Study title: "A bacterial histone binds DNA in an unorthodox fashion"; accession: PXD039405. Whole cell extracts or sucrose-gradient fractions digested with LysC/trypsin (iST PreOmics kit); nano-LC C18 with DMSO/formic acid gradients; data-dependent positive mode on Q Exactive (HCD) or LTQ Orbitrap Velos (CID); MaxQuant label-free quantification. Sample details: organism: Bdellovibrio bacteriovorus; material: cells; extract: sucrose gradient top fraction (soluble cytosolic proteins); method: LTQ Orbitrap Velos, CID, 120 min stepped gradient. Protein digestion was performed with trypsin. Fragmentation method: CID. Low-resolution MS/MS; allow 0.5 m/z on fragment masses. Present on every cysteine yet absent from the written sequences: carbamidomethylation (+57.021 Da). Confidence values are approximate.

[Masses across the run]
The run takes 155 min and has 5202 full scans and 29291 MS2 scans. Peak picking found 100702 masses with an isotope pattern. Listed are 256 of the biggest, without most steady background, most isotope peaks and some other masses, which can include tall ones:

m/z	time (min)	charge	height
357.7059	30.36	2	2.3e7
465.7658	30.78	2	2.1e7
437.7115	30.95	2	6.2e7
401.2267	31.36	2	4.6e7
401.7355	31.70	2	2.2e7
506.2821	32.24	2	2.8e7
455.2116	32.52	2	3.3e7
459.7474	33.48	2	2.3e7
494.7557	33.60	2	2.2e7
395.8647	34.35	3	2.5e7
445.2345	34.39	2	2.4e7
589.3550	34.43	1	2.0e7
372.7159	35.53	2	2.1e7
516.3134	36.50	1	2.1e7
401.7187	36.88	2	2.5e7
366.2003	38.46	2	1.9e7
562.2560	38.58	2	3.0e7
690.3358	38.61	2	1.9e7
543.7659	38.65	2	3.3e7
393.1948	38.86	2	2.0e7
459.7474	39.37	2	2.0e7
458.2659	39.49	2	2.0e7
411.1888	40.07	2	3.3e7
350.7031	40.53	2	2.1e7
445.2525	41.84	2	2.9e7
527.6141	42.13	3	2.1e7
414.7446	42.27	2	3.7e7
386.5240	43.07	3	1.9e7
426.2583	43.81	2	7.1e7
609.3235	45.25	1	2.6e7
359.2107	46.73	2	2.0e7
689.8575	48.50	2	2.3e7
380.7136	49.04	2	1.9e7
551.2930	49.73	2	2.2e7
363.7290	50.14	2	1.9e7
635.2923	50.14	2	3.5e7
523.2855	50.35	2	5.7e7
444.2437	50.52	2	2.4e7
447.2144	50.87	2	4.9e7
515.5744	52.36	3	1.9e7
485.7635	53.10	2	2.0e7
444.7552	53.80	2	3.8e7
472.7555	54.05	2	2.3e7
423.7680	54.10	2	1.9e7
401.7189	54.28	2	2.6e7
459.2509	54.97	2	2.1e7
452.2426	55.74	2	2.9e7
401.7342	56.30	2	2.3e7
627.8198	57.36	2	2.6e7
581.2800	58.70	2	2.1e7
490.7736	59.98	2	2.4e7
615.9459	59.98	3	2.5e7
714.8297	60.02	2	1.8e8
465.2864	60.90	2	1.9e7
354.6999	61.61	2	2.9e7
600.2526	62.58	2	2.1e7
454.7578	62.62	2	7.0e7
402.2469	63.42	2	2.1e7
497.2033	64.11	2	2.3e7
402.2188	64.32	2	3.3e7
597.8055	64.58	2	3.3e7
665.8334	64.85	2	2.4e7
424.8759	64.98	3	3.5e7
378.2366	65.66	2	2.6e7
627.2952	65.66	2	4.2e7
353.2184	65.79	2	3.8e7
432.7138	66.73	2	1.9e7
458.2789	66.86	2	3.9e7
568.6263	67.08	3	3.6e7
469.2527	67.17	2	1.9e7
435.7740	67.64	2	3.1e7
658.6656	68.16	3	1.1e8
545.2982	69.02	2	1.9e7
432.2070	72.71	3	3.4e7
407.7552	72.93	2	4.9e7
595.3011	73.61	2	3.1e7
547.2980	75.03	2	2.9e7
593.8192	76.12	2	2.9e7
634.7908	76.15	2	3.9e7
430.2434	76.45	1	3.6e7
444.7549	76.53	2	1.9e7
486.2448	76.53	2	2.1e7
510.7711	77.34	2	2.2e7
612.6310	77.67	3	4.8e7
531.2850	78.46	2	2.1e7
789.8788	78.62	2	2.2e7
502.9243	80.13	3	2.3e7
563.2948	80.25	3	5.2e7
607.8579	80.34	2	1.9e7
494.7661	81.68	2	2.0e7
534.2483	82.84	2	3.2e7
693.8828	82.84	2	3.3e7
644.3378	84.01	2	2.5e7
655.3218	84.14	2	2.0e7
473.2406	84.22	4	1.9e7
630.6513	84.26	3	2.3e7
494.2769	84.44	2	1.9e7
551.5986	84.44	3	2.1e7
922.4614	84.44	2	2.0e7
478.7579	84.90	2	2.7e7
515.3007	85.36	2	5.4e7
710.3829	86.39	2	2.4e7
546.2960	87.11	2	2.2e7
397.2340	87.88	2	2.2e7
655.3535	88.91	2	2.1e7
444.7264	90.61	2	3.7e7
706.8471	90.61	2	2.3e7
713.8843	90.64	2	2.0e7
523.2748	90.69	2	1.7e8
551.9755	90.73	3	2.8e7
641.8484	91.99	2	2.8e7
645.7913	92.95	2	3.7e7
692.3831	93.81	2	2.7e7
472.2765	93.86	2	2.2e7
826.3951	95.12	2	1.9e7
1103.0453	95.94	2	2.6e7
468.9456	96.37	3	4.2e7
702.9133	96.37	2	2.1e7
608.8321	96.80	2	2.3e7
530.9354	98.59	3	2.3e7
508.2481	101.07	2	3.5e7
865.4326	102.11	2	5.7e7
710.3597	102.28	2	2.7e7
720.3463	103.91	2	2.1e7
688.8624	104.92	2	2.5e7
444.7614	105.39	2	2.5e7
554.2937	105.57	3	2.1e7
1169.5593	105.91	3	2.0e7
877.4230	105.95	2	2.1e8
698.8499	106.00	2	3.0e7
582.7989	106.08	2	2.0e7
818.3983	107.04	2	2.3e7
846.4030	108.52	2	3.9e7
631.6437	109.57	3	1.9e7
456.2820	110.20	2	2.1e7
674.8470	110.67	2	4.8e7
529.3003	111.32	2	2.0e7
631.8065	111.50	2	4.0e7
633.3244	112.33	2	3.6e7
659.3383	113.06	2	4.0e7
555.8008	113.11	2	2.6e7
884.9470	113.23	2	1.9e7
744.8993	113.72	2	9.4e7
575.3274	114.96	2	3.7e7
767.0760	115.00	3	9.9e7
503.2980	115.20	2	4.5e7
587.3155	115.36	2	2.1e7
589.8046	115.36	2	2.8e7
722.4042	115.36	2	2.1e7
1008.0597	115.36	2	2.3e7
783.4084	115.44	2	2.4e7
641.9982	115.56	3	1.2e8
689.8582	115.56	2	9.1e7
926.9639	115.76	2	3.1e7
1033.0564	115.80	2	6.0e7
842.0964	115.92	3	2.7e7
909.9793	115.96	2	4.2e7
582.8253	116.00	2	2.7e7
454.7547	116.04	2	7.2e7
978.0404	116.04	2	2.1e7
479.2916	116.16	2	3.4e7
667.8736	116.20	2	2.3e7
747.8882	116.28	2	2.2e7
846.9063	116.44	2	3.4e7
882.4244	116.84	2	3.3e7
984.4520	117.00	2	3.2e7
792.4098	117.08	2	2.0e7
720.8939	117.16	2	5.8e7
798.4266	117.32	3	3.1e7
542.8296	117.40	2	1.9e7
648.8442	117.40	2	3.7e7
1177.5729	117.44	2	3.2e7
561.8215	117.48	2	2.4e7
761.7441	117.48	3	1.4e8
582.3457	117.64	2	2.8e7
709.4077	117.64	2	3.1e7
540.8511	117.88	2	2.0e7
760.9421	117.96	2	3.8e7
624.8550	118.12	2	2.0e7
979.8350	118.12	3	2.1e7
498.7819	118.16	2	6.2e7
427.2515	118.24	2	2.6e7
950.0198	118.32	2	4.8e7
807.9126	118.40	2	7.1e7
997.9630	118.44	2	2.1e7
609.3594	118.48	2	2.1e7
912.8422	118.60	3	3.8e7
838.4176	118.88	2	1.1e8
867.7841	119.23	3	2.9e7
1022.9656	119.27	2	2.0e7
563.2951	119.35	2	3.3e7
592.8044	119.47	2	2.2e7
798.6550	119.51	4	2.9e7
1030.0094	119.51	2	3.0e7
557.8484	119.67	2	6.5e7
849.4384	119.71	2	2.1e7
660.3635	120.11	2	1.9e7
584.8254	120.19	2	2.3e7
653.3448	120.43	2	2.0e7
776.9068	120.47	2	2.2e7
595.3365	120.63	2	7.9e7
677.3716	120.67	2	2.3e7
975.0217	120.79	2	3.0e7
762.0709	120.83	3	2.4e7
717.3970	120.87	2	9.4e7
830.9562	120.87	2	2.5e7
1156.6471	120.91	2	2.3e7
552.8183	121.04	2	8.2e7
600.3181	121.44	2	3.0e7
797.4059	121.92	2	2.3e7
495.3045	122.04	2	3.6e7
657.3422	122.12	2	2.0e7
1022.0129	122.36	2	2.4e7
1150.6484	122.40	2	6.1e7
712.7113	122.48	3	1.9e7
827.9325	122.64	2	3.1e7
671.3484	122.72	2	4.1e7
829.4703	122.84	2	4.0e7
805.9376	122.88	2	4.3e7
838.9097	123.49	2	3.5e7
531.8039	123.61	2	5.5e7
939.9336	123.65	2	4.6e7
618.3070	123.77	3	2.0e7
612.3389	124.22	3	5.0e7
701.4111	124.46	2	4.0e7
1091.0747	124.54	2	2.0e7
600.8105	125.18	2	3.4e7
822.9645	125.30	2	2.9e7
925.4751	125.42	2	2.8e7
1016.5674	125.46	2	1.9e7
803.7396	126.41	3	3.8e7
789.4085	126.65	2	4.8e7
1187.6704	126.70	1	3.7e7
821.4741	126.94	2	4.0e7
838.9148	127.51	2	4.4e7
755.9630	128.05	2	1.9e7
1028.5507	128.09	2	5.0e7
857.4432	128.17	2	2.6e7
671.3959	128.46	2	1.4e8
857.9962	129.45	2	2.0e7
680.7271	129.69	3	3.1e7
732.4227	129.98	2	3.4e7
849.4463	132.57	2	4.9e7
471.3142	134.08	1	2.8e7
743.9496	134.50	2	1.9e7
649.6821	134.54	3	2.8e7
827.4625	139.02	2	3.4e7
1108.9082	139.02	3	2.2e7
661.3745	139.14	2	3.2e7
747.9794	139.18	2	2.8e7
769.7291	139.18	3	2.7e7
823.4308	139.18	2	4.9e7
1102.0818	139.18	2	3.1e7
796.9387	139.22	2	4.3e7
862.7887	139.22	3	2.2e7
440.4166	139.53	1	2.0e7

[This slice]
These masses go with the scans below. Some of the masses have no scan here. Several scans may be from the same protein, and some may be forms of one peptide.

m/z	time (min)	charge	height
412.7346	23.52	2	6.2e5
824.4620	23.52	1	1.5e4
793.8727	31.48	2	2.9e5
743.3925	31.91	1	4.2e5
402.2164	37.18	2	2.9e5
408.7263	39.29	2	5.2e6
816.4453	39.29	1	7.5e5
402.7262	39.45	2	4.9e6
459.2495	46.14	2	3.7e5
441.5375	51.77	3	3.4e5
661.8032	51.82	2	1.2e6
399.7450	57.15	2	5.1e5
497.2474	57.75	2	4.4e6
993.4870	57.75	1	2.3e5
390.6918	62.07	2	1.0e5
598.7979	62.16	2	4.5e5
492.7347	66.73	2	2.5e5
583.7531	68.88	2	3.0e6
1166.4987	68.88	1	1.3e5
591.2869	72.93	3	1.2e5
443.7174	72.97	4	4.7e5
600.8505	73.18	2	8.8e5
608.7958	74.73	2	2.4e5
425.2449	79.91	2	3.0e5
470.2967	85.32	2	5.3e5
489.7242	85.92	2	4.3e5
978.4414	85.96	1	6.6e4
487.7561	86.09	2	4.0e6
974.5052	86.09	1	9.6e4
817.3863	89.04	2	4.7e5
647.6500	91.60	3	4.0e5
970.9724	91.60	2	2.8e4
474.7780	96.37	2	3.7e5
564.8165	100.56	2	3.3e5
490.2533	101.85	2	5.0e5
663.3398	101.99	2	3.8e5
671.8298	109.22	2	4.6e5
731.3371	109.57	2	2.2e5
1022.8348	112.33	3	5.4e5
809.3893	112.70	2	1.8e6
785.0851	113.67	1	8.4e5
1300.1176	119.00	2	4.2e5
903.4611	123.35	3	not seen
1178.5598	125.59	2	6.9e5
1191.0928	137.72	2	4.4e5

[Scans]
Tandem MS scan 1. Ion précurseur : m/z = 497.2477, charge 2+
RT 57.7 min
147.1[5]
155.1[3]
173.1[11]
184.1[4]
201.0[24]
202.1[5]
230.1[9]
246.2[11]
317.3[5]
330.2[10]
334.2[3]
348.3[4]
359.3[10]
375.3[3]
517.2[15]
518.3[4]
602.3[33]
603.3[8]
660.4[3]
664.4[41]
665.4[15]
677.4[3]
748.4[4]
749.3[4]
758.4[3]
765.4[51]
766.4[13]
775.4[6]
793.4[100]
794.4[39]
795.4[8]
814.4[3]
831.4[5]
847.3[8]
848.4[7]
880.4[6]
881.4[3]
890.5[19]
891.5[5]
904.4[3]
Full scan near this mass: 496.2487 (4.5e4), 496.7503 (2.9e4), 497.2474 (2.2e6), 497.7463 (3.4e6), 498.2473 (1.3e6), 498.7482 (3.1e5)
ID: AEEFEAAVK - 0.99
Peak identities: 147.1 (y1), 173.1 (a2), 184.1 (b2-17), 201.0 (b2), 246.2 (y2), 317.3 (y3), 330.2 (b3), 517.2 (y5), 518.3 (y5 13C), 664.4 (y6), 665.4 (y6 13C), 677.4 (b6), 748.4 (b7), 775.4 (y7-18), 793.4 (y7), 794.4 (y7 13C), 847.3 (b8), 904.4 (y8-18)

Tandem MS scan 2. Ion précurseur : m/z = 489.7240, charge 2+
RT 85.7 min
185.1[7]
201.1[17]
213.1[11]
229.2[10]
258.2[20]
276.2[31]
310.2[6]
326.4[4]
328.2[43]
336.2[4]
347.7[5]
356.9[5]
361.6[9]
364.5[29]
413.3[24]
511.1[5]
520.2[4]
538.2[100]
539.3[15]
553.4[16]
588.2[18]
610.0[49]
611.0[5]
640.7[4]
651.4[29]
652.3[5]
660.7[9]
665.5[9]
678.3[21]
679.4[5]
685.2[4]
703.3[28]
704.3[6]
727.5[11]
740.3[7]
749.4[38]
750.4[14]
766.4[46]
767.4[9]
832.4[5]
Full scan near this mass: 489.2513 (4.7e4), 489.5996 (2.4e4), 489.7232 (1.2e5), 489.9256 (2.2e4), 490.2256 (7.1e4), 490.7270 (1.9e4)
ID: DPDIFDEK - 0.99
Peak identities: 185.1 (a2), 213.1 (b2), 258.2 (y2-18), 276.2 (y2), 310.2 (b3-18), 326.4 (y5(2+)), 328.2 (b3), 520.2 (y4-18), 538.2 (y4), 539.3 (y4 13C), 588.2 (b5), 651.4 (y5), 652.3 (y5 13C), 685.2 (b6-18), 703.3 (b6), 704.3 (b6 13C), 766.4 (y6), 767.4 (y6 13C), 832.4 (b7)

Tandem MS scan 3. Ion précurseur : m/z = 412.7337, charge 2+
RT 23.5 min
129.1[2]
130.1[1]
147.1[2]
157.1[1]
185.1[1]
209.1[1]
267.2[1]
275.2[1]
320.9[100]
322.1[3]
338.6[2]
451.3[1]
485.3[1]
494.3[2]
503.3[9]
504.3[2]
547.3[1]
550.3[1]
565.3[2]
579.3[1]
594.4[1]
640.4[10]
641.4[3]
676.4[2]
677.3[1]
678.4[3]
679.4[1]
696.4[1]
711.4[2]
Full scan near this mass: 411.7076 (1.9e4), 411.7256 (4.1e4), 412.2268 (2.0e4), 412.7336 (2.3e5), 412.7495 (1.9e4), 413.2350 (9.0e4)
ID: LAHEVGAK - 0.99
Peak identities: 320.9 (y6(2+)), 503.3 (y5), 504.3 (y5 13C), 640.4 (y6), 641.4 (y6 13C), 678.4 (b7), 679.4 (b7 13C), 711.4 (y7)

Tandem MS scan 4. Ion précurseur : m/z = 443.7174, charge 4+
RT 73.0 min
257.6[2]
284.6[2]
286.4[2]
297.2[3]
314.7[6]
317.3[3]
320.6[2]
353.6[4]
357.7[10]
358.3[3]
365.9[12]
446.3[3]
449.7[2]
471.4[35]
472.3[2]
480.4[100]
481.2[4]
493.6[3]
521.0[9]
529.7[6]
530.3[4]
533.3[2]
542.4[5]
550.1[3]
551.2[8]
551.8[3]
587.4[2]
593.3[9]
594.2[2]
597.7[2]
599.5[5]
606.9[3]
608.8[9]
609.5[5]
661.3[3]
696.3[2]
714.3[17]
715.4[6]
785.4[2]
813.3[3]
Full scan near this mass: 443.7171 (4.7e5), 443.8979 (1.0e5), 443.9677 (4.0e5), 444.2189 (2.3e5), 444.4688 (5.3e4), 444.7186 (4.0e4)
ID: GAHYLGDVATGHFEAAR - 0.99
Peak identities: 317.3 (y3), 357.7 (b7(2+)), 365.9 (y6(2+)), 446.3 (y4), 471.4 (y9-18(2+)), 480.4 (y9(2+)), 521.0 (y10-18(2+)), 529.7 (y10(2+)), 542.4 (b5), 587.4 (y11(2+)), 593.3 (y5), 594.2 (y5 13C), 696.3 (b7-18), 714.3 (b7), 715.4 (b7 13C)

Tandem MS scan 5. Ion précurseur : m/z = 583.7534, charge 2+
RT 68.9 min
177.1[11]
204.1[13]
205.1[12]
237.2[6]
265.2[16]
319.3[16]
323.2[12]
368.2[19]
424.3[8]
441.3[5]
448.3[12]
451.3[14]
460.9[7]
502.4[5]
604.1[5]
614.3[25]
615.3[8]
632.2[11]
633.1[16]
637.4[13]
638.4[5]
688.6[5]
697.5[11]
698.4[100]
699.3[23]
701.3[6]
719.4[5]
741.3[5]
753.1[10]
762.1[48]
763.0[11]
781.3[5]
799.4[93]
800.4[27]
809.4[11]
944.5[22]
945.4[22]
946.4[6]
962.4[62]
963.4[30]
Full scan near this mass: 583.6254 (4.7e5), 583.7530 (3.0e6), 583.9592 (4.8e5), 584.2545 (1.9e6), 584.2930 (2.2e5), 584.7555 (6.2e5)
ID: GFYTYSEDGK - 0.99
Peak identities: 177.1 (a2), 204.1 (y2), 205.1 (b2), 319.3 (y3), 368.2 (b3), 441.3 (a4), 448.3 (y4), 451.3 (b4-18), 614.3 (b5-18), 615.3 (b5-18 13C), 632.2 (b5), 698.4 (y6), 699.3 (y6 13C), 701.3 (b6-18), 719.4 (b6), 781.3 (y7-18), 799.4 (y7), 800.4 (y7 13C), 944.5 (y8-18), 962.4 (y8), 963.4 (b8)

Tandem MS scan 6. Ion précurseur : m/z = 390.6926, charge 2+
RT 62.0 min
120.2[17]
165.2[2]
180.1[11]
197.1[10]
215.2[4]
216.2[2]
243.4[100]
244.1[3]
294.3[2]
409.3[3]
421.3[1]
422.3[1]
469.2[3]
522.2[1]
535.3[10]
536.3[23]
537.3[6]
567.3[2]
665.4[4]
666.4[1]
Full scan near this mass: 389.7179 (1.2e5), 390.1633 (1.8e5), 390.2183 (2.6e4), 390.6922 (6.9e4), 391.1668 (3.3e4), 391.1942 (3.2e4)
ID: LEEFSGV - 0.30
Peak identities: 120.2 (imm(F)), 215.2 (a2), 243.4 (b2), 409.3 (y4)

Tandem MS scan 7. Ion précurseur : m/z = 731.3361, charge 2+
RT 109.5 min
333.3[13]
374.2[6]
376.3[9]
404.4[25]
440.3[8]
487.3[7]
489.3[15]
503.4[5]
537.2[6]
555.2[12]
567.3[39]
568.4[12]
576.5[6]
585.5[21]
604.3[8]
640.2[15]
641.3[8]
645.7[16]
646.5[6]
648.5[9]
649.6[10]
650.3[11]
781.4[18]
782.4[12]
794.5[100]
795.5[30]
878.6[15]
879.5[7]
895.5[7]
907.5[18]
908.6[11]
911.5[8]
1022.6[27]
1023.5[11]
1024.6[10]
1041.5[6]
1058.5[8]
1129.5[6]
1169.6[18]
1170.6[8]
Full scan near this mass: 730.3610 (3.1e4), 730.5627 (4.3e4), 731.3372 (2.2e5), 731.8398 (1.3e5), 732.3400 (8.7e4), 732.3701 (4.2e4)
ID: YEM[Oxidation]DLLNYATGR - 0.99
Peak identities: 333.3 (y3), 404.4 (y4), 440.3 (b3), 537.2 (b4-18), 555.2 (b4), 567.3 (y5), 568.4 (y5 13C), 576.5 (y10-18(2+)), 585.5 (y10(2+)), 650.3 (b5-18), 781.4 (b6), 782.4 (b6 13C), 794.5 (y7), 795.5 (y7 13C), 895.5 (b7), 907.5 (y8), 908.6 (y8 13C), 1022.6 (y9), 1023.5 (y9 13C), 1041.5 (b8-17), 1058.5 (b8), 1129.5 (b9), 1169.6 (y10), 1170.6 (y10 13C)

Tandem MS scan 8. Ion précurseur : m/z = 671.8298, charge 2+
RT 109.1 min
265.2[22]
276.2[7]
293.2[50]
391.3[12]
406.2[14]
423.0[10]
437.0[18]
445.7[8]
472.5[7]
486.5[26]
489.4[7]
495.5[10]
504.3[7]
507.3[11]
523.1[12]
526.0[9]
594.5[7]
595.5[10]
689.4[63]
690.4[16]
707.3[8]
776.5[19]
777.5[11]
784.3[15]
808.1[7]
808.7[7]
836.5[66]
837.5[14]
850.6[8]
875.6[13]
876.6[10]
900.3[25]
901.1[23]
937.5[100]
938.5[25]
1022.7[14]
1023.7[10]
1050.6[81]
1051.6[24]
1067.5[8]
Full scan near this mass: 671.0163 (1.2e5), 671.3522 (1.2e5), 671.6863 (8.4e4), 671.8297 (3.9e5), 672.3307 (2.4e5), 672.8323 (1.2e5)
ID: YEITFANIDEK - 0.99
Peak identities: 265.2 (a2), 276.2 (y2), 293.2 (b2), 391.3 (y3), 406.2 (b3), 489.4 (b4-18), 504.3 (y4), 507.3 (b4), 526.0 (y9(2+)), 689.4 (y6), 690.4 (y6 13C), 707.3 (b6-18), 836.5 (y7), 837.5 (y7 13C), 937.5 (y8), 938.5 (y8 13C), 1050.6 (y9), 1051.6 (y9 13C), 1067.5 (b9)

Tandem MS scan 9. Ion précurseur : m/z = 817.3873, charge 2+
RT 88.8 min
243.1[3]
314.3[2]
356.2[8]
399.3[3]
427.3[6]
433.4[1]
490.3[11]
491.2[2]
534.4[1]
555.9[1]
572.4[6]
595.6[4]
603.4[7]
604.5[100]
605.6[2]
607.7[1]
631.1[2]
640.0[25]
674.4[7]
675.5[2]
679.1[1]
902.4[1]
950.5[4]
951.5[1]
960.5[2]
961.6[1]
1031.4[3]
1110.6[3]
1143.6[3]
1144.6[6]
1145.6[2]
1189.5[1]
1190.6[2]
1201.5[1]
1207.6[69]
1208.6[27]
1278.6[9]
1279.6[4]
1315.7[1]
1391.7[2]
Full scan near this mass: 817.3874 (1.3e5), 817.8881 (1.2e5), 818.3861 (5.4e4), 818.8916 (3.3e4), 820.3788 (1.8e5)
ID: IELAPCM[Oxidation]EALGNSGR - 0.99
Peak identities: 243.1 (b2), 356.2 (b3), 399.3 (a4), 427.3 (b4), 490.3 (y5), 491.2 (y5 13C), 603.4 (y6), 604.5 (y11(2+)), 640.0 (y12(2+)), 674.4 (y7), 675.5 (y7 13C), 950.5 (y9), 951.5 (y9 13C), 960.5 (b8), 961.6 (b8 13C), 1031.4 (b9), 1110.6 (y10), 1144.6 (b10), 1145.6 (b10 13C), 1189.5 (y11-18), 1190.6 (y11-17), 1201.5 (b11), 1207.6 (y11), 1208.6 (y11 13C), 1278.6 (y12), 1279.6 (y12 13C), 1315.7 (b12)

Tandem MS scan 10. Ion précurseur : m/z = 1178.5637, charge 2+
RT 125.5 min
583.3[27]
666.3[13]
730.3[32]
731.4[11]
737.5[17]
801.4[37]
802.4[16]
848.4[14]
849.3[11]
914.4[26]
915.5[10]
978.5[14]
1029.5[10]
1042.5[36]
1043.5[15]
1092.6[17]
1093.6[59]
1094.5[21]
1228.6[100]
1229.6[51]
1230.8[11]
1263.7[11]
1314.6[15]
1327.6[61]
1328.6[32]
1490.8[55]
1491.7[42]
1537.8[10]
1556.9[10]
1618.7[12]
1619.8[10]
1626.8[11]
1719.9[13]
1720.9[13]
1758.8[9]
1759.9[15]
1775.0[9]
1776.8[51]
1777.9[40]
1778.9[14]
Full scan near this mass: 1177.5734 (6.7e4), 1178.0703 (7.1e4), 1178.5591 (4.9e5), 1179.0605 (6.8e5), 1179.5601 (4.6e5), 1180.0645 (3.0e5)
ID: YTDTVGTQYVADQLAMYASTR selected as M+2 - 0.40
Peak identities: 848.4 (b8-18), 1029.5 (b9), 1314.6 (b12), 1537.8 (b14-18), 1626.8 (b15), 1775.0 (y16)

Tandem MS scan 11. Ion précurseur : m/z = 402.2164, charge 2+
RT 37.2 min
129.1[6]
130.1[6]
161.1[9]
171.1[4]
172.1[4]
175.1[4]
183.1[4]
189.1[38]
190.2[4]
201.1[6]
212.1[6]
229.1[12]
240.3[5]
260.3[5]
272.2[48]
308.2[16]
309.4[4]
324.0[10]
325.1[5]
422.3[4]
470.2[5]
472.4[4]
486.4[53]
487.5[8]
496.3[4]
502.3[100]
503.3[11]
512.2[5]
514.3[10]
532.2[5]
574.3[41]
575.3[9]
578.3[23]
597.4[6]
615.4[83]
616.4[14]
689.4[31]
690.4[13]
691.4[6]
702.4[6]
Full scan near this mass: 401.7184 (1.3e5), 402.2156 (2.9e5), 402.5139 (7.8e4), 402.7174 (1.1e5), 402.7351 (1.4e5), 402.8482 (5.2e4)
ID: TSLTEPR - 0.95
Peak identities: 161.1 (a2), 171.1 (b2-18), 175.1 (y1), 189.1 (b2), 272.2 (y2), 308.2 (y5(2+)), 502.3 (y4), 503.3 (y4 13C), 514.3 (b5-18), 532.2 (b5), 597.4 (y5-18), 615.4 (y5), 616.4 (y5 13C), 702.4 (y6)

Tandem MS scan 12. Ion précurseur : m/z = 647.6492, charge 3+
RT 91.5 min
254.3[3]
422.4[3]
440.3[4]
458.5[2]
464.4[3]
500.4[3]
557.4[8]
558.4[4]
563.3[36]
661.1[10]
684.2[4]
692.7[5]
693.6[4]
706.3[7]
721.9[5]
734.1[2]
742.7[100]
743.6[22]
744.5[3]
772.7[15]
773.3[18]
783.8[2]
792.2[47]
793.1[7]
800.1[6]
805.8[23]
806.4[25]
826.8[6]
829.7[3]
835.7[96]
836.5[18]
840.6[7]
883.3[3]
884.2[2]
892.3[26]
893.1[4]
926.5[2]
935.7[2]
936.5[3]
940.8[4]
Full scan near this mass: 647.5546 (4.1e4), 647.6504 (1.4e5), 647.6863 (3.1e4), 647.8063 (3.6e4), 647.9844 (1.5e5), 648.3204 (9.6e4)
ID: ASLSVYNNREDIDSMVK - 0.99
Peak identities: 440.3 (b5-18), 458.5 (b5), 464.4 (y4), 661.1 (y11(2+)), 742.7 (y12(2+)), 792.2 (y13(2+)), 835.7 (y14(2+)), 892.3 (y15(2+)), 935.7 (y16(2+)), 936.5 (y8)

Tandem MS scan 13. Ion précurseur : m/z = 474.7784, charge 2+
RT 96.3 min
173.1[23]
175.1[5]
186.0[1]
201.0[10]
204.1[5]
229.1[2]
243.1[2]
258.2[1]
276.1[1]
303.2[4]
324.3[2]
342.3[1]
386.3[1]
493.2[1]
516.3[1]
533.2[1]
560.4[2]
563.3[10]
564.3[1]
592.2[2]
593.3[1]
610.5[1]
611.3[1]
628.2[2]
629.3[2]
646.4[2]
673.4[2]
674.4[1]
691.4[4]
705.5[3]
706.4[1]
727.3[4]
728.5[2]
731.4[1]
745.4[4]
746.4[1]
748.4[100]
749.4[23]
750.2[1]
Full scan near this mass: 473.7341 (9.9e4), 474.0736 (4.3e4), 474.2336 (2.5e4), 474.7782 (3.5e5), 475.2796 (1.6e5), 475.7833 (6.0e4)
ID: SIGQFLVGK - 0.99
Peak identities: 173.1 (a2), 201.0 (b2), 204.1 (y2), 303.2 (y3), 563.3 (y5), 564.3 (y5 13C), 628.2 (b6-18), 691.4 (y6), 727.3 (b7-18), 745.4 (b7), 746.4 (b7 13C), 748.4 (y7), 749.4 (y7 13C)

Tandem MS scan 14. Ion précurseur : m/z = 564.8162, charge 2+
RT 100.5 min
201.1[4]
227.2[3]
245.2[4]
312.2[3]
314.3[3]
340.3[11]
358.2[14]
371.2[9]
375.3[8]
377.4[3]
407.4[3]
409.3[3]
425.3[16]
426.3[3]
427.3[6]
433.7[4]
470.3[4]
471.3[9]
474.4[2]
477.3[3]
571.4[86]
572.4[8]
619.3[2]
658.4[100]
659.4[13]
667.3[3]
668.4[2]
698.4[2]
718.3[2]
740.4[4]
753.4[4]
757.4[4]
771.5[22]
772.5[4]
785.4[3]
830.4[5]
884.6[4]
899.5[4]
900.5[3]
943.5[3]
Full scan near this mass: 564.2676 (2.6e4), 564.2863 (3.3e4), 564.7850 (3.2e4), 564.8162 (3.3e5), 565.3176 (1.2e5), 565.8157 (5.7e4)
ID: EDLLSPVTVR - 0.99
Peak identities: 227.2 (b2-18), 245.2 (b2), 340.3 (b3-18), 358.2 (b3), 375.3 (y3), 471.3 (b4), 474.4 (y4), 571.4 (y5), 572.4 (y5 13C), 658.4 (y6), 659.4 (y6 13C), 753.4 (y7-18), 771.5 (y7), 772.5 (y7 13C), 884.6 (y8)

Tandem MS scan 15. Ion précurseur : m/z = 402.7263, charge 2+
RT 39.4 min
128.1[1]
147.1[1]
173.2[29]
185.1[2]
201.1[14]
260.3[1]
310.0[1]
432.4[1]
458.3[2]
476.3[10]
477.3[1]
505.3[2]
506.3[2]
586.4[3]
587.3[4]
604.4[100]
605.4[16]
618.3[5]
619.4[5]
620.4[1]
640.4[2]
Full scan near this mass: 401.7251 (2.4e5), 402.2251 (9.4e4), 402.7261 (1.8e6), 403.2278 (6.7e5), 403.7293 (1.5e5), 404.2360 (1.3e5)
ID: SIQESIK - 0.99
Peak identities: 147.1 (y1), 173.2 (a2), 201.1 (b2), 476.3 (y4), 477.3 (y4 13C), 586.4 (y5-18), 587.3 (y5-17), 604.4 (y5), 605.4 (y5 13C)

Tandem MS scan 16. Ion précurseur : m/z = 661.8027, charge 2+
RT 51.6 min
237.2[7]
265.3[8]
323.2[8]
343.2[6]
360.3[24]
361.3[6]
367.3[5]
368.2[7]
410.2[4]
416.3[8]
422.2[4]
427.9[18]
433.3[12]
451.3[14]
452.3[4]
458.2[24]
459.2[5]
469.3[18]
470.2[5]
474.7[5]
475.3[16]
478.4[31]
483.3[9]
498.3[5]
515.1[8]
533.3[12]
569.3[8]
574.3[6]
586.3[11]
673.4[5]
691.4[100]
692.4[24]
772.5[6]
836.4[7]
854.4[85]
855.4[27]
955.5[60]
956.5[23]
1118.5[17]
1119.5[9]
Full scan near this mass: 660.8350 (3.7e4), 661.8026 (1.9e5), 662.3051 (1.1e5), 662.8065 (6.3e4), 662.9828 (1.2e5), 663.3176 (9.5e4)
Compared with scan 5, this peptide measures about 156.10 Da heavier. Shared peaks include that scan's b3. Moved by the same mass: scan 5's y2 to 360.3 (y3 here), y3 to 475.3 (y4 here), y6 to 854.4 (y7 here), y7 to 955.5 (y8 here), y8 to 1118.5 (y9 here).
ID: GFYTYSEDGKR - 0.99
Peak identities: 343.2 (y3-17), 360.3 (y3), 361.3 (y3 13C), 368.2 (b3), 427.9 (y7(2+)), 451.3 (b4-18), 452.3 (b4-18 13C), 458.2 (y4-17), 459.2 (y4-17 13C), 469.3 (b4), 470.2 (b4 13C), 475.3 (y4), 478.4 (y8(2+)), 586.3 (y5-18), 673.4 (y6-18), 691.4 (y6), 692.4 (y6 13C), 836.4 (y7-18), 854.4 (y7), 855.4 (y7 13C), 955.5 (y8), 956.5 (y8 13C), 1118.5 (y9), 1119.5 (y9 13C)

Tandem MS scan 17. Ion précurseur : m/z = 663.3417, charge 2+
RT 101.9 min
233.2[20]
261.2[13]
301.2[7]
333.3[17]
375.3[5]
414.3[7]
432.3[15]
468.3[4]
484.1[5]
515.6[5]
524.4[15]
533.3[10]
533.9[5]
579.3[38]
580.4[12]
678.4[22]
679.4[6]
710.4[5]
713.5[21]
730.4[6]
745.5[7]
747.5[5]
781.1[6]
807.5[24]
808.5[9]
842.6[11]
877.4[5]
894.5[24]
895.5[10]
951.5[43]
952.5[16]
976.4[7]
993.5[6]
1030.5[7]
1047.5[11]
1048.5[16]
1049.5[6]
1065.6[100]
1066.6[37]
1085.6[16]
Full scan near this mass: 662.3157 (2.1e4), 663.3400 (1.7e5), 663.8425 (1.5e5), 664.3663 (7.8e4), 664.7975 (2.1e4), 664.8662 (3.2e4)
ID: LFNGSEVFVGEK - 0.99
Peak identities: 233.2 (a2), 261.2 (b2), 333.3 (y3), 375.3 (b3), 432.3 (y4 or b4), 524.4 (y10-18(2+)), 533.3 (y10(2+)), 579.3 (y5), 580.4 (y5 13C), 678.4 (y6), 679.4 (y6 13C), 730.4 (b7-17), 747.5 (b7), 807.5 (y7), 808.5 (y7 13C), 894.5 (y8 or b8), 951.5 (y9), 952.5 (y9 13C), 976.4 (b9-17), 993.5 (b9), 1047.5 (y10-18), 1048.5 (y10-17), 1049.5 (y10-17 13C), 1065.6 (y10), 1066.6 (y10 13C)

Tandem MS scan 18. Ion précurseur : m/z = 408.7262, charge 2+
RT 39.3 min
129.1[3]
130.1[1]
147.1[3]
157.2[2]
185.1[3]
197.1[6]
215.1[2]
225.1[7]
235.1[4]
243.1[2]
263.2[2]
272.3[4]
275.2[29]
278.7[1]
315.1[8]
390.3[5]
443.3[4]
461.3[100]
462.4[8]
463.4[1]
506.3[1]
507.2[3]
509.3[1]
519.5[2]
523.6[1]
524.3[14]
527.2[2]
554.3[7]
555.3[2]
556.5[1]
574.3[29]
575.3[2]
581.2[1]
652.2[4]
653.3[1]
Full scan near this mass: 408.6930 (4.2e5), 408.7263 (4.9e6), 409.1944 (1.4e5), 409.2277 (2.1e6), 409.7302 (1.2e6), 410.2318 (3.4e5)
ID: EIIADGAK - 0.99
Peak identities: 129.1 (y1-18), 147.1 (y1), 215.1 (a2), 225.1 (b2-18), 243.1 (b2), 275.2 (y3), 390.3 (y4), 443.3 (y5-18), 461.3 (y5), 462.4 (y5 13C), 524.3 (b5-18), 574.3 (y6), 575.3 (y6 13C)

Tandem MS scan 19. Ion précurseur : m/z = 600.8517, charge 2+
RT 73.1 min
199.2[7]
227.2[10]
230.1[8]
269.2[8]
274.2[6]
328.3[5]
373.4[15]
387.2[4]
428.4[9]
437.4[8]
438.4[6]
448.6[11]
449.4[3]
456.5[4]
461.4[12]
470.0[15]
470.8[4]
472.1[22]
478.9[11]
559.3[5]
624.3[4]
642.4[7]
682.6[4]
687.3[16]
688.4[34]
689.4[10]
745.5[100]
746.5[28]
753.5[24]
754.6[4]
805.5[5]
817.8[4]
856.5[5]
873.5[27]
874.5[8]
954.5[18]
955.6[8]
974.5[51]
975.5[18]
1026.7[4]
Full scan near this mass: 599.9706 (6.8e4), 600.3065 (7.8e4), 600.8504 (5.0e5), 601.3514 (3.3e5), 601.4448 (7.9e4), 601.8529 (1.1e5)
ID: ILTQGESVVVR - 0.99
Peak identities: 199.2 (a2), 227.2 (b2), 274.2 (y2), 328.3 (b3), 373.4 (y3 or y7(2+)), 428.4 (a4 or y8-18(2+)), 437.4 (y8(2+)), 456.5 (b4), 478.9 (y9-18(2+)), 559.3 (y5), 624.3 (b6-18), 642.4 (b6), 688.4 (y6), 689.4 (y6 13C), 745.5 (y7), 746.5 (y7 13C), 856.5 (y8-17), 873.5 (y8), 874.5 (y8 13C), 974.5 (y9), 975.5 (y9 13C), 1026.7 (b10)

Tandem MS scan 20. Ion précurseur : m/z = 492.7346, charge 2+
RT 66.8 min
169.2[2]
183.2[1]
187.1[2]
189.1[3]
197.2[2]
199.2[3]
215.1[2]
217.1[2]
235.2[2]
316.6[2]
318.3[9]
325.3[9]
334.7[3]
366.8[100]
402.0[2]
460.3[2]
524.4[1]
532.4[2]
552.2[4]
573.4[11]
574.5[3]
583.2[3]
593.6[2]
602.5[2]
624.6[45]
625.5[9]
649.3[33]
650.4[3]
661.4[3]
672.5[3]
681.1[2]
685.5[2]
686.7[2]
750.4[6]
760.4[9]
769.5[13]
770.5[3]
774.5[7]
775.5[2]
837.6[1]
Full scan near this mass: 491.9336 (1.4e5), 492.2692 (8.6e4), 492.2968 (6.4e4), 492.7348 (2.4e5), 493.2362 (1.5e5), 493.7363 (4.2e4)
ID: FSTPVM[Oxidation]MR - 0.70; else FSTPVMM[Oxidation]R - 0.30
Peak identities, taking the likeliest candidate: 318.3 (b3-18), 325.3 (y5(2+)), 366.8 (y6-18(2+)), 552.2 (y4), 649.3 (y5), 650.4 (y5 13C), 661.4 (b6-18), 750.4 (y6)

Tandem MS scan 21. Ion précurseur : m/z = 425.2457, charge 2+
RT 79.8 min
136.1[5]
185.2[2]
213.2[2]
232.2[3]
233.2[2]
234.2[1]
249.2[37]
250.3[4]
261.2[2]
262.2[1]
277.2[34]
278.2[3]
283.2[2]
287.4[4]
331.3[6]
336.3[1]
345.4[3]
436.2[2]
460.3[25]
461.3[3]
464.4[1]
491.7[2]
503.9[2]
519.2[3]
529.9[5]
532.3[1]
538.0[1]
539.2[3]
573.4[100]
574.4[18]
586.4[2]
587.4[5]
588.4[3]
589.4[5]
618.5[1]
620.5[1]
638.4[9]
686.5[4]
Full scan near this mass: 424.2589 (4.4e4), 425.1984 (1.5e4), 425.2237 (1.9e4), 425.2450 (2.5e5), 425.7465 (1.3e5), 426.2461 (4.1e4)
ID: YLIEVGR - 0.99
Peak identities: 232.2 (y2), 249.2 (a2), 277.2 (b2), 287.4 (y5(2+)), 331.3 (y3), 460.3 (y4), 461.3 (y4 13C), 519.2 (b4), 573.4 (y5), 574.4 (y5 13C), 686.5 (y6)

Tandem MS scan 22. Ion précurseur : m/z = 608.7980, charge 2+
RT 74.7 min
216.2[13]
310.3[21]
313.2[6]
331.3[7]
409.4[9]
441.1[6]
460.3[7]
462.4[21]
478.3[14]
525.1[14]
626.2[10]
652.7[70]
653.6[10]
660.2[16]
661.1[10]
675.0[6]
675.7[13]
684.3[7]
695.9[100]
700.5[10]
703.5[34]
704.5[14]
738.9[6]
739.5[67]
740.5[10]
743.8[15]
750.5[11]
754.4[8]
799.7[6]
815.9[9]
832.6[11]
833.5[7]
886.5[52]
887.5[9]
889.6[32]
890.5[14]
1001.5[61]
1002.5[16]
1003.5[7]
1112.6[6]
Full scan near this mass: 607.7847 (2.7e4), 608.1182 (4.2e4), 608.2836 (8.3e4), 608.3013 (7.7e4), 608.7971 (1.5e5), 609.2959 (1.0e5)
ID: NTDFSGSVVYK - 0.99
Peak identities: 216.2 (b2), 310.3 (y2), 313.2 (b3-18), 331.3 (b3), 409.4 (y3), 460.3 (b4-18), 478.3 (b4), 652.7 (y6), 653.6 (y6 13C), 739.5 (y7), 740.5 (y7 13C), 886.5 (y8), 887.5 (y8 13C), 889.6 (b9-18), 1001.5 (y9), 1002.5 (y9 13C)

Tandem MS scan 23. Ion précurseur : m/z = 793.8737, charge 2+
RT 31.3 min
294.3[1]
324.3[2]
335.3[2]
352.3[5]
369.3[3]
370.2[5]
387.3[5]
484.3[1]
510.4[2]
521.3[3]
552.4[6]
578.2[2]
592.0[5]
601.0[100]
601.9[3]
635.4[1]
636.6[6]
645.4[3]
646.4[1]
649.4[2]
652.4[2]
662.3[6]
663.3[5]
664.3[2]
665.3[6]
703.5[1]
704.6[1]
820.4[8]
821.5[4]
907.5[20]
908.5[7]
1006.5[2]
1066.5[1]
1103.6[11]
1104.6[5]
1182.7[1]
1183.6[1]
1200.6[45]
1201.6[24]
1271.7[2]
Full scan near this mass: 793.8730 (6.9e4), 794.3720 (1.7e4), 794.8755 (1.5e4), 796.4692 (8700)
ID: GSGNAPPVSGNQGETSK - 0.99
Peak identities: 335.3 (y3), 369.3 (b5-18), 370.2 (b5-17), 387.3 (b5), 484.3 (b6), 521.3 (y5), 552.4 (y11(2+)), 592.0 (y12-18(2+)), 601.0 (y12(2+)), 636.6 (y13(2+)), 649.4 (y6), 662.3 (b8-18), 820.4 (y8), 821.5 (y8 13C), 907.5 (y9), 908.5 (y9 13C), 1066.5 (b12), 1103.6 (y11), 1104.6 (y11 13C), 1182.7 (y12-18), 1200.6 (y12), 1201.6 (y12 13C), 1271.7 (y13)

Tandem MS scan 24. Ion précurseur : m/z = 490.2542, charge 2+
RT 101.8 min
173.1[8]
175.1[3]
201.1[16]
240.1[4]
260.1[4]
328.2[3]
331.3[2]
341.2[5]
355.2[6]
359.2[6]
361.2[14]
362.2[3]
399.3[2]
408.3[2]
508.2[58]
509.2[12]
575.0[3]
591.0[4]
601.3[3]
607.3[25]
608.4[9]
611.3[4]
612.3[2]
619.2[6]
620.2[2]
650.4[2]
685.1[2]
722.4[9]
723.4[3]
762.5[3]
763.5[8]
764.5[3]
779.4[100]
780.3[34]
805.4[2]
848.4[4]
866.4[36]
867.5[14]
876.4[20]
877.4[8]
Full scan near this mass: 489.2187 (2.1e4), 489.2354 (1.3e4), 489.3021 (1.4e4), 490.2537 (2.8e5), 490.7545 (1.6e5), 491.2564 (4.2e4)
ID: LSGDVFWR - 0.99
Peak identities: 173.1 (a2), 175.1 (y1), 201.1 (b2), 240.1 (b3-18), 355.2 (b4-18), 361.2 (y2), 362.2 (y2 13C), 508.2 (y3), 509.2 (y3 13C), 601.3 (b6-18), 607.3 (y4), 608.4 (y4 13C), 619.2 (b6), 620.2 (b6 13C), 722.4 (y5), 723.4 (y5 13C), 779.4 (y6), 780.3 (y6 13C), 805.4 (b7), 848.4 (y7-18), 866.4 (y7), 867.5 (y7 13C)

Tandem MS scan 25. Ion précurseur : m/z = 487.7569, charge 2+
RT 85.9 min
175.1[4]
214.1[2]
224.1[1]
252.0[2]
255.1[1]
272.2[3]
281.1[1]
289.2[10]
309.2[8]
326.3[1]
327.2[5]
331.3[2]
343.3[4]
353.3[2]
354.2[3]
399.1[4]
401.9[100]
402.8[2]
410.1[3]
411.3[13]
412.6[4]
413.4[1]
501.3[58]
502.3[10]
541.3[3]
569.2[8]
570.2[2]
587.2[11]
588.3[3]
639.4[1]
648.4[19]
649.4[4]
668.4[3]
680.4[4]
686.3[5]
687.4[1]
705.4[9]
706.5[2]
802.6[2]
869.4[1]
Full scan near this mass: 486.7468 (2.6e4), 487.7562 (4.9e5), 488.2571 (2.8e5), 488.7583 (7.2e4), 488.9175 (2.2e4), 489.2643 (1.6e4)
ID: DGPGFLVNR - 0.99
Peak identities: 175.1 (y1), 272.2 (y2-17), 289.2 (y2), 309.2 (b4-18), 327.2 (b4), 401.9 (y7(2+)), 501.3 (y4), 502.3 (y4 13C), 569.2 (b6-18), 570.2 (b6-18 13C), 587.2 (b6), 588.3 (b6 13C), 648.4 (y5), 649.4 (y5 13C), 668.4 (b7-18), 686.3 (b7), 705.4 (y6), 706.5 (y6 13C)

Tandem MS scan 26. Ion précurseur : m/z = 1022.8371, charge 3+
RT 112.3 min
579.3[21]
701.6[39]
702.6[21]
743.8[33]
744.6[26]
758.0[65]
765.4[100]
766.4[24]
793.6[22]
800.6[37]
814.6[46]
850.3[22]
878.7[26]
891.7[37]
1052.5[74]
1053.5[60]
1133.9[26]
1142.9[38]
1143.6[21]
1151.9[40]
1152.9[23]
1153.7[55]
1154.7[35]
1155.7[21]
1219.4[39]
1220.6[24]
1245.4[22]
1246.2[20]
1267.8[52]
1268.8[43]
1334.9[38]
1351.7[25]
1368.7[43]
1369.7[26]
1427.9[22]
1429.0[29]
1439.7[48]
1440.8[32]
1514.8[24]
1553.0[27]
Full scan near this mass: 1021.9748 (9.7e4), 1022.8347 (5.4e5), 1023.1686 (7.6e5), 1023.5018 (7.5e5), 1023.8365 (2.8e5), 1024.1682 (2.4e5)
ID: VIGECAGQM[Oxidation]RPDAIIATNTSSLSVTEMAK - 0.99
Peak identities: 579.3 (y5), 701.6 (b13(2+)), 758.0 (b14(2+)), 765.4 (y7), 766.4 (y7 13C), 814.6 (b15(2+)), 850.3 (b16(2+)), 878.7 (y8), 891.7 (b17-18(2+)), 1052.5 (y10), 1053.5 (y10 13C), 1151.9 (b22(2+)), 1153.7 (y11), 1154.7 (y11 13C), 1219.4 (y23(2+)), 1267.8 (y12), 1268.8 (y12 13C), 1334.9 (y25(2+)), 1351.7 (y13-17), 1368.7 (y13), 1369.7 (y13 13C), 1427.9 (y27(2+)), 1439.7 (y14), 1440.8 (y14 13C), 1514.8 (b14), 1553.0 (y15)

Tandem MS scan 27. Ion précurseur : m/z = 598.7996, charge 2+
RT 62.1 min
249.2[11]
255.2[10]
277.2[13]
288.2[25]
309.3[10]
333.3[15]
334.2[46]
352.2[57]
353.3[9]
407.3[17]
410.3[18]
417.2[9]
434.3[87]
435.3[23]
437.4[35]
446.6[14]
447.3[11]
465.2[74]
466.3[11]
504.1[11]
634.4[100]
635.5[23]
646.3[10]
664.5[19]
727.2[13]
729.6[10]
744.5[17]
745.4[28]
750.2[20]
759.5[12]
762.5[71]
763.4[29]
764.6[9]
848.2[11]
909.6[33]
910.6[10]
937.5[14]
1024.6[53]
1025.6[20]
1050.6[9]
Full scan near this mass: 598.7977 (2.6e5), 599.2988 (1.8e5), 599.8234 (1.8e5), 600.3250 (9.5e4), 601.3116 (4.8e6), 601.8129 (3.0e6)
ID: TADFQTVTASR - 0.99
Peak identities: 288.2 (b3), 333.3 (y3), 407.3 (a4), 417.2 (b4-18 or y4-17), 434.3 (y4), 435.3 (b4), 634.4 (y6), 635.5 (y6 13C), 646.3 (b6-18), 664.5 (b6), 744.5 (y7-18), 745.4 (b7-18 or y7-17), 762.5 (y7), 763.4 (b7), 764.6 (b7 13C), 909.6 (y8), 910.6 (y8 13C), 1024.6 (y9), 1025.6 (y9 13C)

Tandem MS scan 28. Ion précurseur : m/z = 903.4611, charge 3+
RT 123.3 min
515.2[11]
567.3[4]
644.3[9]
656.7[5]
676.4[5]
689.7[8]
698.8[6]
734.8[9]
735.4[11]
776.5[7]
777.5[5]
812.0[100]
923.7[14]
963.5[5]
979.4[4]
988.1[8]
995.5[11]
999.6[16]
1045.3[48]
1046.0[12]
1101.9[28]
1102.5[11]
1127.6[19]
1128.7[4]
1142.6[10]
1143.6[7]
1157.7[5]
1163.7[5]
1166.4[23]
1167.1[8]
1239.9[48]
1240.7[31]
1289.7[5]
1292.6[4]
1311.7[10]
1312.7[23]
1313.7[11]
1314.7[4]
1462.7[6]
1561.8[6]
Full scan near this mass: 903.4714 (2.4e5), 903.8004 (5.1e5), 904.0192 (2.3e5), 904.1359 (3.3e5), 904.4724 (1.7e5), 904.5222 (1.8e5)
ID: TEFEINEYLTRPYYISLQTEAK - 0.90
Peak identities: 698.8 (b11(2+)), 776.5 (y7), 923.7 (y15(2+)), 988.1 (y16(2+)), 1045.3 (y17(2+)), 1101.9 (y18(2+)), 1166.4 (y19(2+)), 1239.9 (y20(2+)), 1312.7 (y11), 1313.7 (y11 13C)

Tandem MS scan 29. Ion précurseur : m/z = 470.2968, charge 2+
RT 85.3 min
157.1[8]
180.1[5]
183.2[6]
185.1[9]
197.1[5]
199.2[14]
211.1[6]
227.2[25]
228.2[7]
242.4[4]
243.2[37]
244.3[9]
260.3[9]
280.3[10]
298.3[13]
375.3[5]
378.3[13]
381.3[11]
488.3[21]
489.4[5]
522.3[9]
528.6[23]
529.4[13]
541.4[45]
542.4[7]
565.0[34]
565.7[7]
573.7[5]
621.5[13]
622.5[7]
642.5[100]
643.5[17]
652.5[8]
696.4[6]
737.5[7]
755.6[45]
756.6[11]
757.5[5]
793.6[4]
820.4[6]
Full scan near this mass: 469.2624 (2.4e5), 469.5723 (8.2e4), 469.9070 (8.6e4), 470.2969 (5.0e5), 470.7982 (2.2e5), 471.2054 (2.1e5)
ID: SPLTAPILK - 0.98
Peak identities: 157.1 (a2), 185.1 (b2), 242.4 (y2-18), 260.3 (y2), 280.3 (b3-18), 298.3 (b3), 378.3 (y7(2+)), 381.3 (b4-18), 541.4 (y5), 542.4 (y5 13C), 642.5 (y6), 643.5 (y6 13C), 652.5 (a7), 737.5 (y7-18), 755.6 (y7), 756.6 (y7 13C), 793.6 (b8)

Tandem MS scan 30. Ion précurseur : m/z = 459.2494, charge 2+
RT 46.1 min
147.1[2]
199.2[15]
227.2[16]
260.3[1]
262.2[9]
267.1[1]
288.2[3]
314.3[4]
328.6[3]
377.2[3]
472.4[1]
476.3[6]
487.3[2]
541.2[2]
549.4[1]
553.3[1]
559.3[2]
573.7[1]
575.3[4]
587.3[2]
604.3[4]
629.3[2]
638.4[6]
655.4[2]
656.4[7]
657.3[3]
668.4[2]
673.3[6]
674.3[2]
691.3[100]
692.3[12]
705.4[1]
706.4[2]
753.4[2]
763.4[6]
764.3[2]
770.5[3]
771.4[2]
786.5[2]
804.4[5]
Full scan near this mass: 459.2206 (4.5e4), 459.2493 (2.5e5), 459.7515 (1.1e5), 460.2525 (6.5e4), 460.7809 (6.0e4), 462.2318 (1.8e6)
ID: LLSQVDDK - 0.99
Peak identities: 147.1 (y1), 199.2 (a2), 227.2 (b2), 262.2 (y2), 314.3 (b3), 377.2 (y3), 476.3 (y4), 541.2 (b5), 587.3 (y5-17), 604.3 (y5), 638.4 (b6-18), 656.4 (b6), 657.3 (b6 13C), 673.3 (y6-18), 691.3 (y6), 692.3 (y6 13C), 771.4 (b7), 804.4 (y7)

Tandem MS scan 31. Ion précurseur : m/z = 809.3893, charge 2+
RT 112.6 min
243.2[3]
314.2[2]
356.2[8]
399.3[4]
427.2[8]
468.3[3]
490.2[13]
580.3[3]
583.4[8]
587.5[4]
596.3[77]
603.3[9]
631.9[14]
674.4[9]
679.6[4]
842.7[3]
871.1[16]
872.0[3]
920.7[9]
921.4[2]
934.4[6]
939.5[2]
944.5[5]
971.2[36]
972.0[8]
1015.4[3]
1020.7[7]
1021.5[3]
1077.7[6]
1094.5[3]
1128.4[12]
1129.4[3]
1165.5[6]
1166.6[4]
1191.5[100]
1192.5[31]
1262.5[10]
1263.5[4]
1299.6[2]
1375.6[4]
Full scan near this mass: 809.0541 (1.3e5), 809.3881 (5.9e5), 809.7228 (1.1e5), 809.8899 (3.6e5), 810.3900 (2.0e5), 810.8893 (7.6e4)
Relative to scan 9, this peptide measures about 16.00 Da lighter. Recurring here: that scan's b2, b3, b4, y5, y6 and y7. Shifted by that mass: scan 9's b8 to 944.5, b9 to 1015.4, b10 to 1128.4, b12 to 1299.6, y9 to 934.4.
ID: IELAPCMEALGNSGR - 0.99
Peak identities: 243.2 (b2), 356.2 (b3), 399.3 (a4), 427.2 (b4), 490.2 (y5), 596.3 (y11(2+)), 603.3 (y6), 631.9 (y12(2+)), 674.4 (y7), 934.4 (y9), 944.5 (b8), 1015.4 (b9), 1094.5 (y10), 1128.4 (b10), 1129.4 (b10 13C), 1191.5 (y11), 1192.5 (y11 13C), 1262.5 (y12), 1263.5 (y12 13C), 1299.6 (b12), 1375.6 (y13)

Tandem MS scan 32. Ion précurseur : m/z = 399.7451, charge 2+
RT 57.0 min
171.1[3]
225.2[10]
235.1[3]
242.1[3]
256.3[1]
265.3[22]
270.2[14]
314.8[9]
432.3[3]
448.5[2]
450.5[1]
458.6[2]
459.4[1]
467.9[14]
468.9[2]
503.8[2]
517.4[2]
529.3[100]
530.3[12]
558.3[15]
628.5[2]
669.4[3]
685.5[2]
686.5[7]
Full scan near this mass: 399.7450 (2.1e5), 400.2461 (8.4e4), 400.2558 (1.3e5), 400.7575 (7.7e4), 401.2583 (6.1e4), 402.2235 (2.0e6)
ID: LGVPGTVR - 0.85
Peak identities: 171.1 (b2), 242.1 (a3), 265.3 (y5(2+)), 270.2 (b3), 314.8 (y6(2+)), 432.3 (y4), 529.3 (y5), 530.3 (y5 13C), 685.5 (y7)

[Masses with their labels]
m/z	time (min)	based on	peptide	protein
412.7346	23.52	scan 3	LAHEVGAK	csdB
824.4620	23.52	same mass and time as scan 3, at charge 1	LAHEVGAK	csdB
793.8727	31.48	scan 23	GSGNAPPVSGNQGETSK	FecR protein domain-containing protein (Q6MIW4)
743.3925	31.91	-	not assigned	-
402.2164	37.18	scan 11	TSLTEPR	FecR protein domain-containing protein (Q6MIW4)
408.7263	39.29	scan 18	EIIADGAK	enoyl-CoA hydratase (Q6MM12)
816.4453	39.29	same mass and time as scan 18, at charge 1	EIIADGAK	enoyl-CoA hydratase (Q6MM12)
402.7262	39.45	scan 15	SIQESIK	enoyl-CoA hydratase (Q6MM12)
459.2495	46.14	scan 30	LLSQVDDK	cyaB
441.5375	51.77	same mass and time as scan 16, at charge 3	GFYTYSEDGKR	enoyl-CoA hydratase (Q6MM12)
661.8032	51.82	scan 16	GFYTYSEDGKR	enoyl-CoA hydratase (Q6MM12)
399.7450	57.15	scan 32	LGVPGTVR	csdB
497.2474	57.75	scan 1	AEEFEAAVK	enoyl-CoA hydratase (Q6MM12)
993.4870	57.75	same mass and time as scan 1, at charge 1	AEEFEAAVK	enoyl-CoA hydratase (Q6MM12)
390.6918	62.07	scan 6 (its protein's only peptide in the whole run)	LEEFSGV (only a guess)	Terminase (A0AAN1AHD5), if the peptide is right (rests on one peptide)
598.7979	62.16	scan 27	TADFQTVTASR	FecR protein domain-containing protein (Q6MIW4)
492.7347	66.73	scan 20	FSTPVM[Oxidation]MR (site uncertain)	enoyl-CoA hydratase (Q6MM12)
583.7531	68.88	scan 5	GFYTYSEDGK	enoyl-CoA hydratase (Q6MM12)
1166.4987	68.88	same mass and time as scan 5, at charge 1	GFYTYSEDGK	enoyl-CoA hydratase (Q6MM12)
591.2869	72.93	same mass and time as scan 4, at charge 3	GAHYLGDVATGHFEAAR	csdB
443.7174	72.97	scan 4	GAHYLGDVATGHFEAAR	csdB
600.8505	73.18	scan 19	ILTQGESVVVR	FecR protein domain-containing protein (Q6MIW4)
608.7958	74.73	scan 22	NTDFSGSVVYK	FecR protein domain-containing protein (Q6MIW4)
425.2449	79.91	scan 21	YLIEVGR	FecR protein domain-containing protein (Q6MIW4)
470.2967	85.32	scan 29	SPLTAPILK	FecR protein domain-containing protein (Q6MIW4)
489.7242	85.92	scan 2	DPDIFDEK	Uncharacterized protein (Q6MLQ1)
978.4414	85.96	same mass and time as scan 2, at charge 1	DPDIFDEK	Uncharacterized protein (Q6MLQ1)
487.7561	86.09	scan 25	DGPGFLVNR	enoyl-CoA hydratase (Q6MM12)
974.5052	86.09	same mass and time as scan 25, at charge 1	DGPGFLVNR	enoyl-CoA hydratase (Q6MM12)
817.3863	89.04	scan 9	IELAPCM[Oxidation]EALGNSGR	enoyl-CoA hydratase (Q6MM12)
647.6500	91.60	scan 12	ASLSVYNNREDIDSMVK	csdB
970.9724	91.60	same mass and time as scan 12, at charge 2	ASLSVYNNREDIDSMVK	csdB
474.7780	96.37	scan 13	SIGQFLVGK	Uncharacterized protein (Q6MLQ1)
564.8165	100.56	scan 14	EDLLSPVTVR	FecR protein domain-containing protein (Q6MIW4)
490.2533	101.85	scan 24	LSGDVFWR	FecR protein domain-containing protein (Q6MIW4)
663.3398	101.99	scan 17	LFNGSEVFVGEK	FecR protein domain-containing protein (Q6MIW4)
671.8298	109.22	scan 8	YEITFANIDEK	FecR protein domain-containing protein (Q6MIW4)
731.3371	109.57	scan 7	YEM[Oxidation]DLLNYATGR	csdB
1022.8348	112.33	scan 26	VIGECAGQM[Oxidation]RPDAIIATNTSSLSVTEMAK	enoyl-CoA hydratase (Q6MM12)
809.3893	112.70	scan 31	IELAPCMEALGNSGR	enoyl-CoA hydratase (Q6MM12)
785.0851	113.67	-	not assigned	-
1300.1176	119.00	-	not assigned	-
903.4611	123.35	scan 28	TEFEINEYLTRPYYISLQTEAK	FecR protein domain-containing protein (Q6MIW4)
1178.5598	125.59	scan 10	YTDTVGTQYVADQLAMYASTR selected as M+2 (only a guess)	a variant or close relative of enoyl-CoA hydratase (Q6MM12), if the peptide is right
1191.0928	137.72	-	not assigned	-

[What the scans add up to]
- Scans 1, 5, 9, 15, 16, 18, 20, 25, 26 and 31: 9 peptides of enoyl-CoA hydratase (Bd1836, Q6MM12). These scans cover residues 2-8, 30-37, 78-86, 202-209, 415-443, 498-506, 569-583 and 591-601 of its 717 residues. Scan 10 may belong here too.
- Scans 2 and 13: 2 peptides of Uncharacterized protein (Bd1956, Q6MLQ1). These scans cover residues 6-22 of its 64 residues.
- Scans 3, 4, 7, 12 and 32: 5 peptides of Cysteine desulfurase (csdB, Q6MRA3). These scans cover residues 60-76, 192-199, 307-318 and 375-399 of its 409 residues.
- Scans 8, 11, 14, 17, 19, 21, 22, 23, 24, 27, 28 and 29: 12 peptides of FecR protein domain-containing protein (Bd3031, Q6MIW4). These scans cover residues 70-81, 182-192, 195-211, 286-293, 318-324, 407-415, 465-486, 661-671, 725-734, 816-826, 845-851 and 949-959 of its 1000 residues.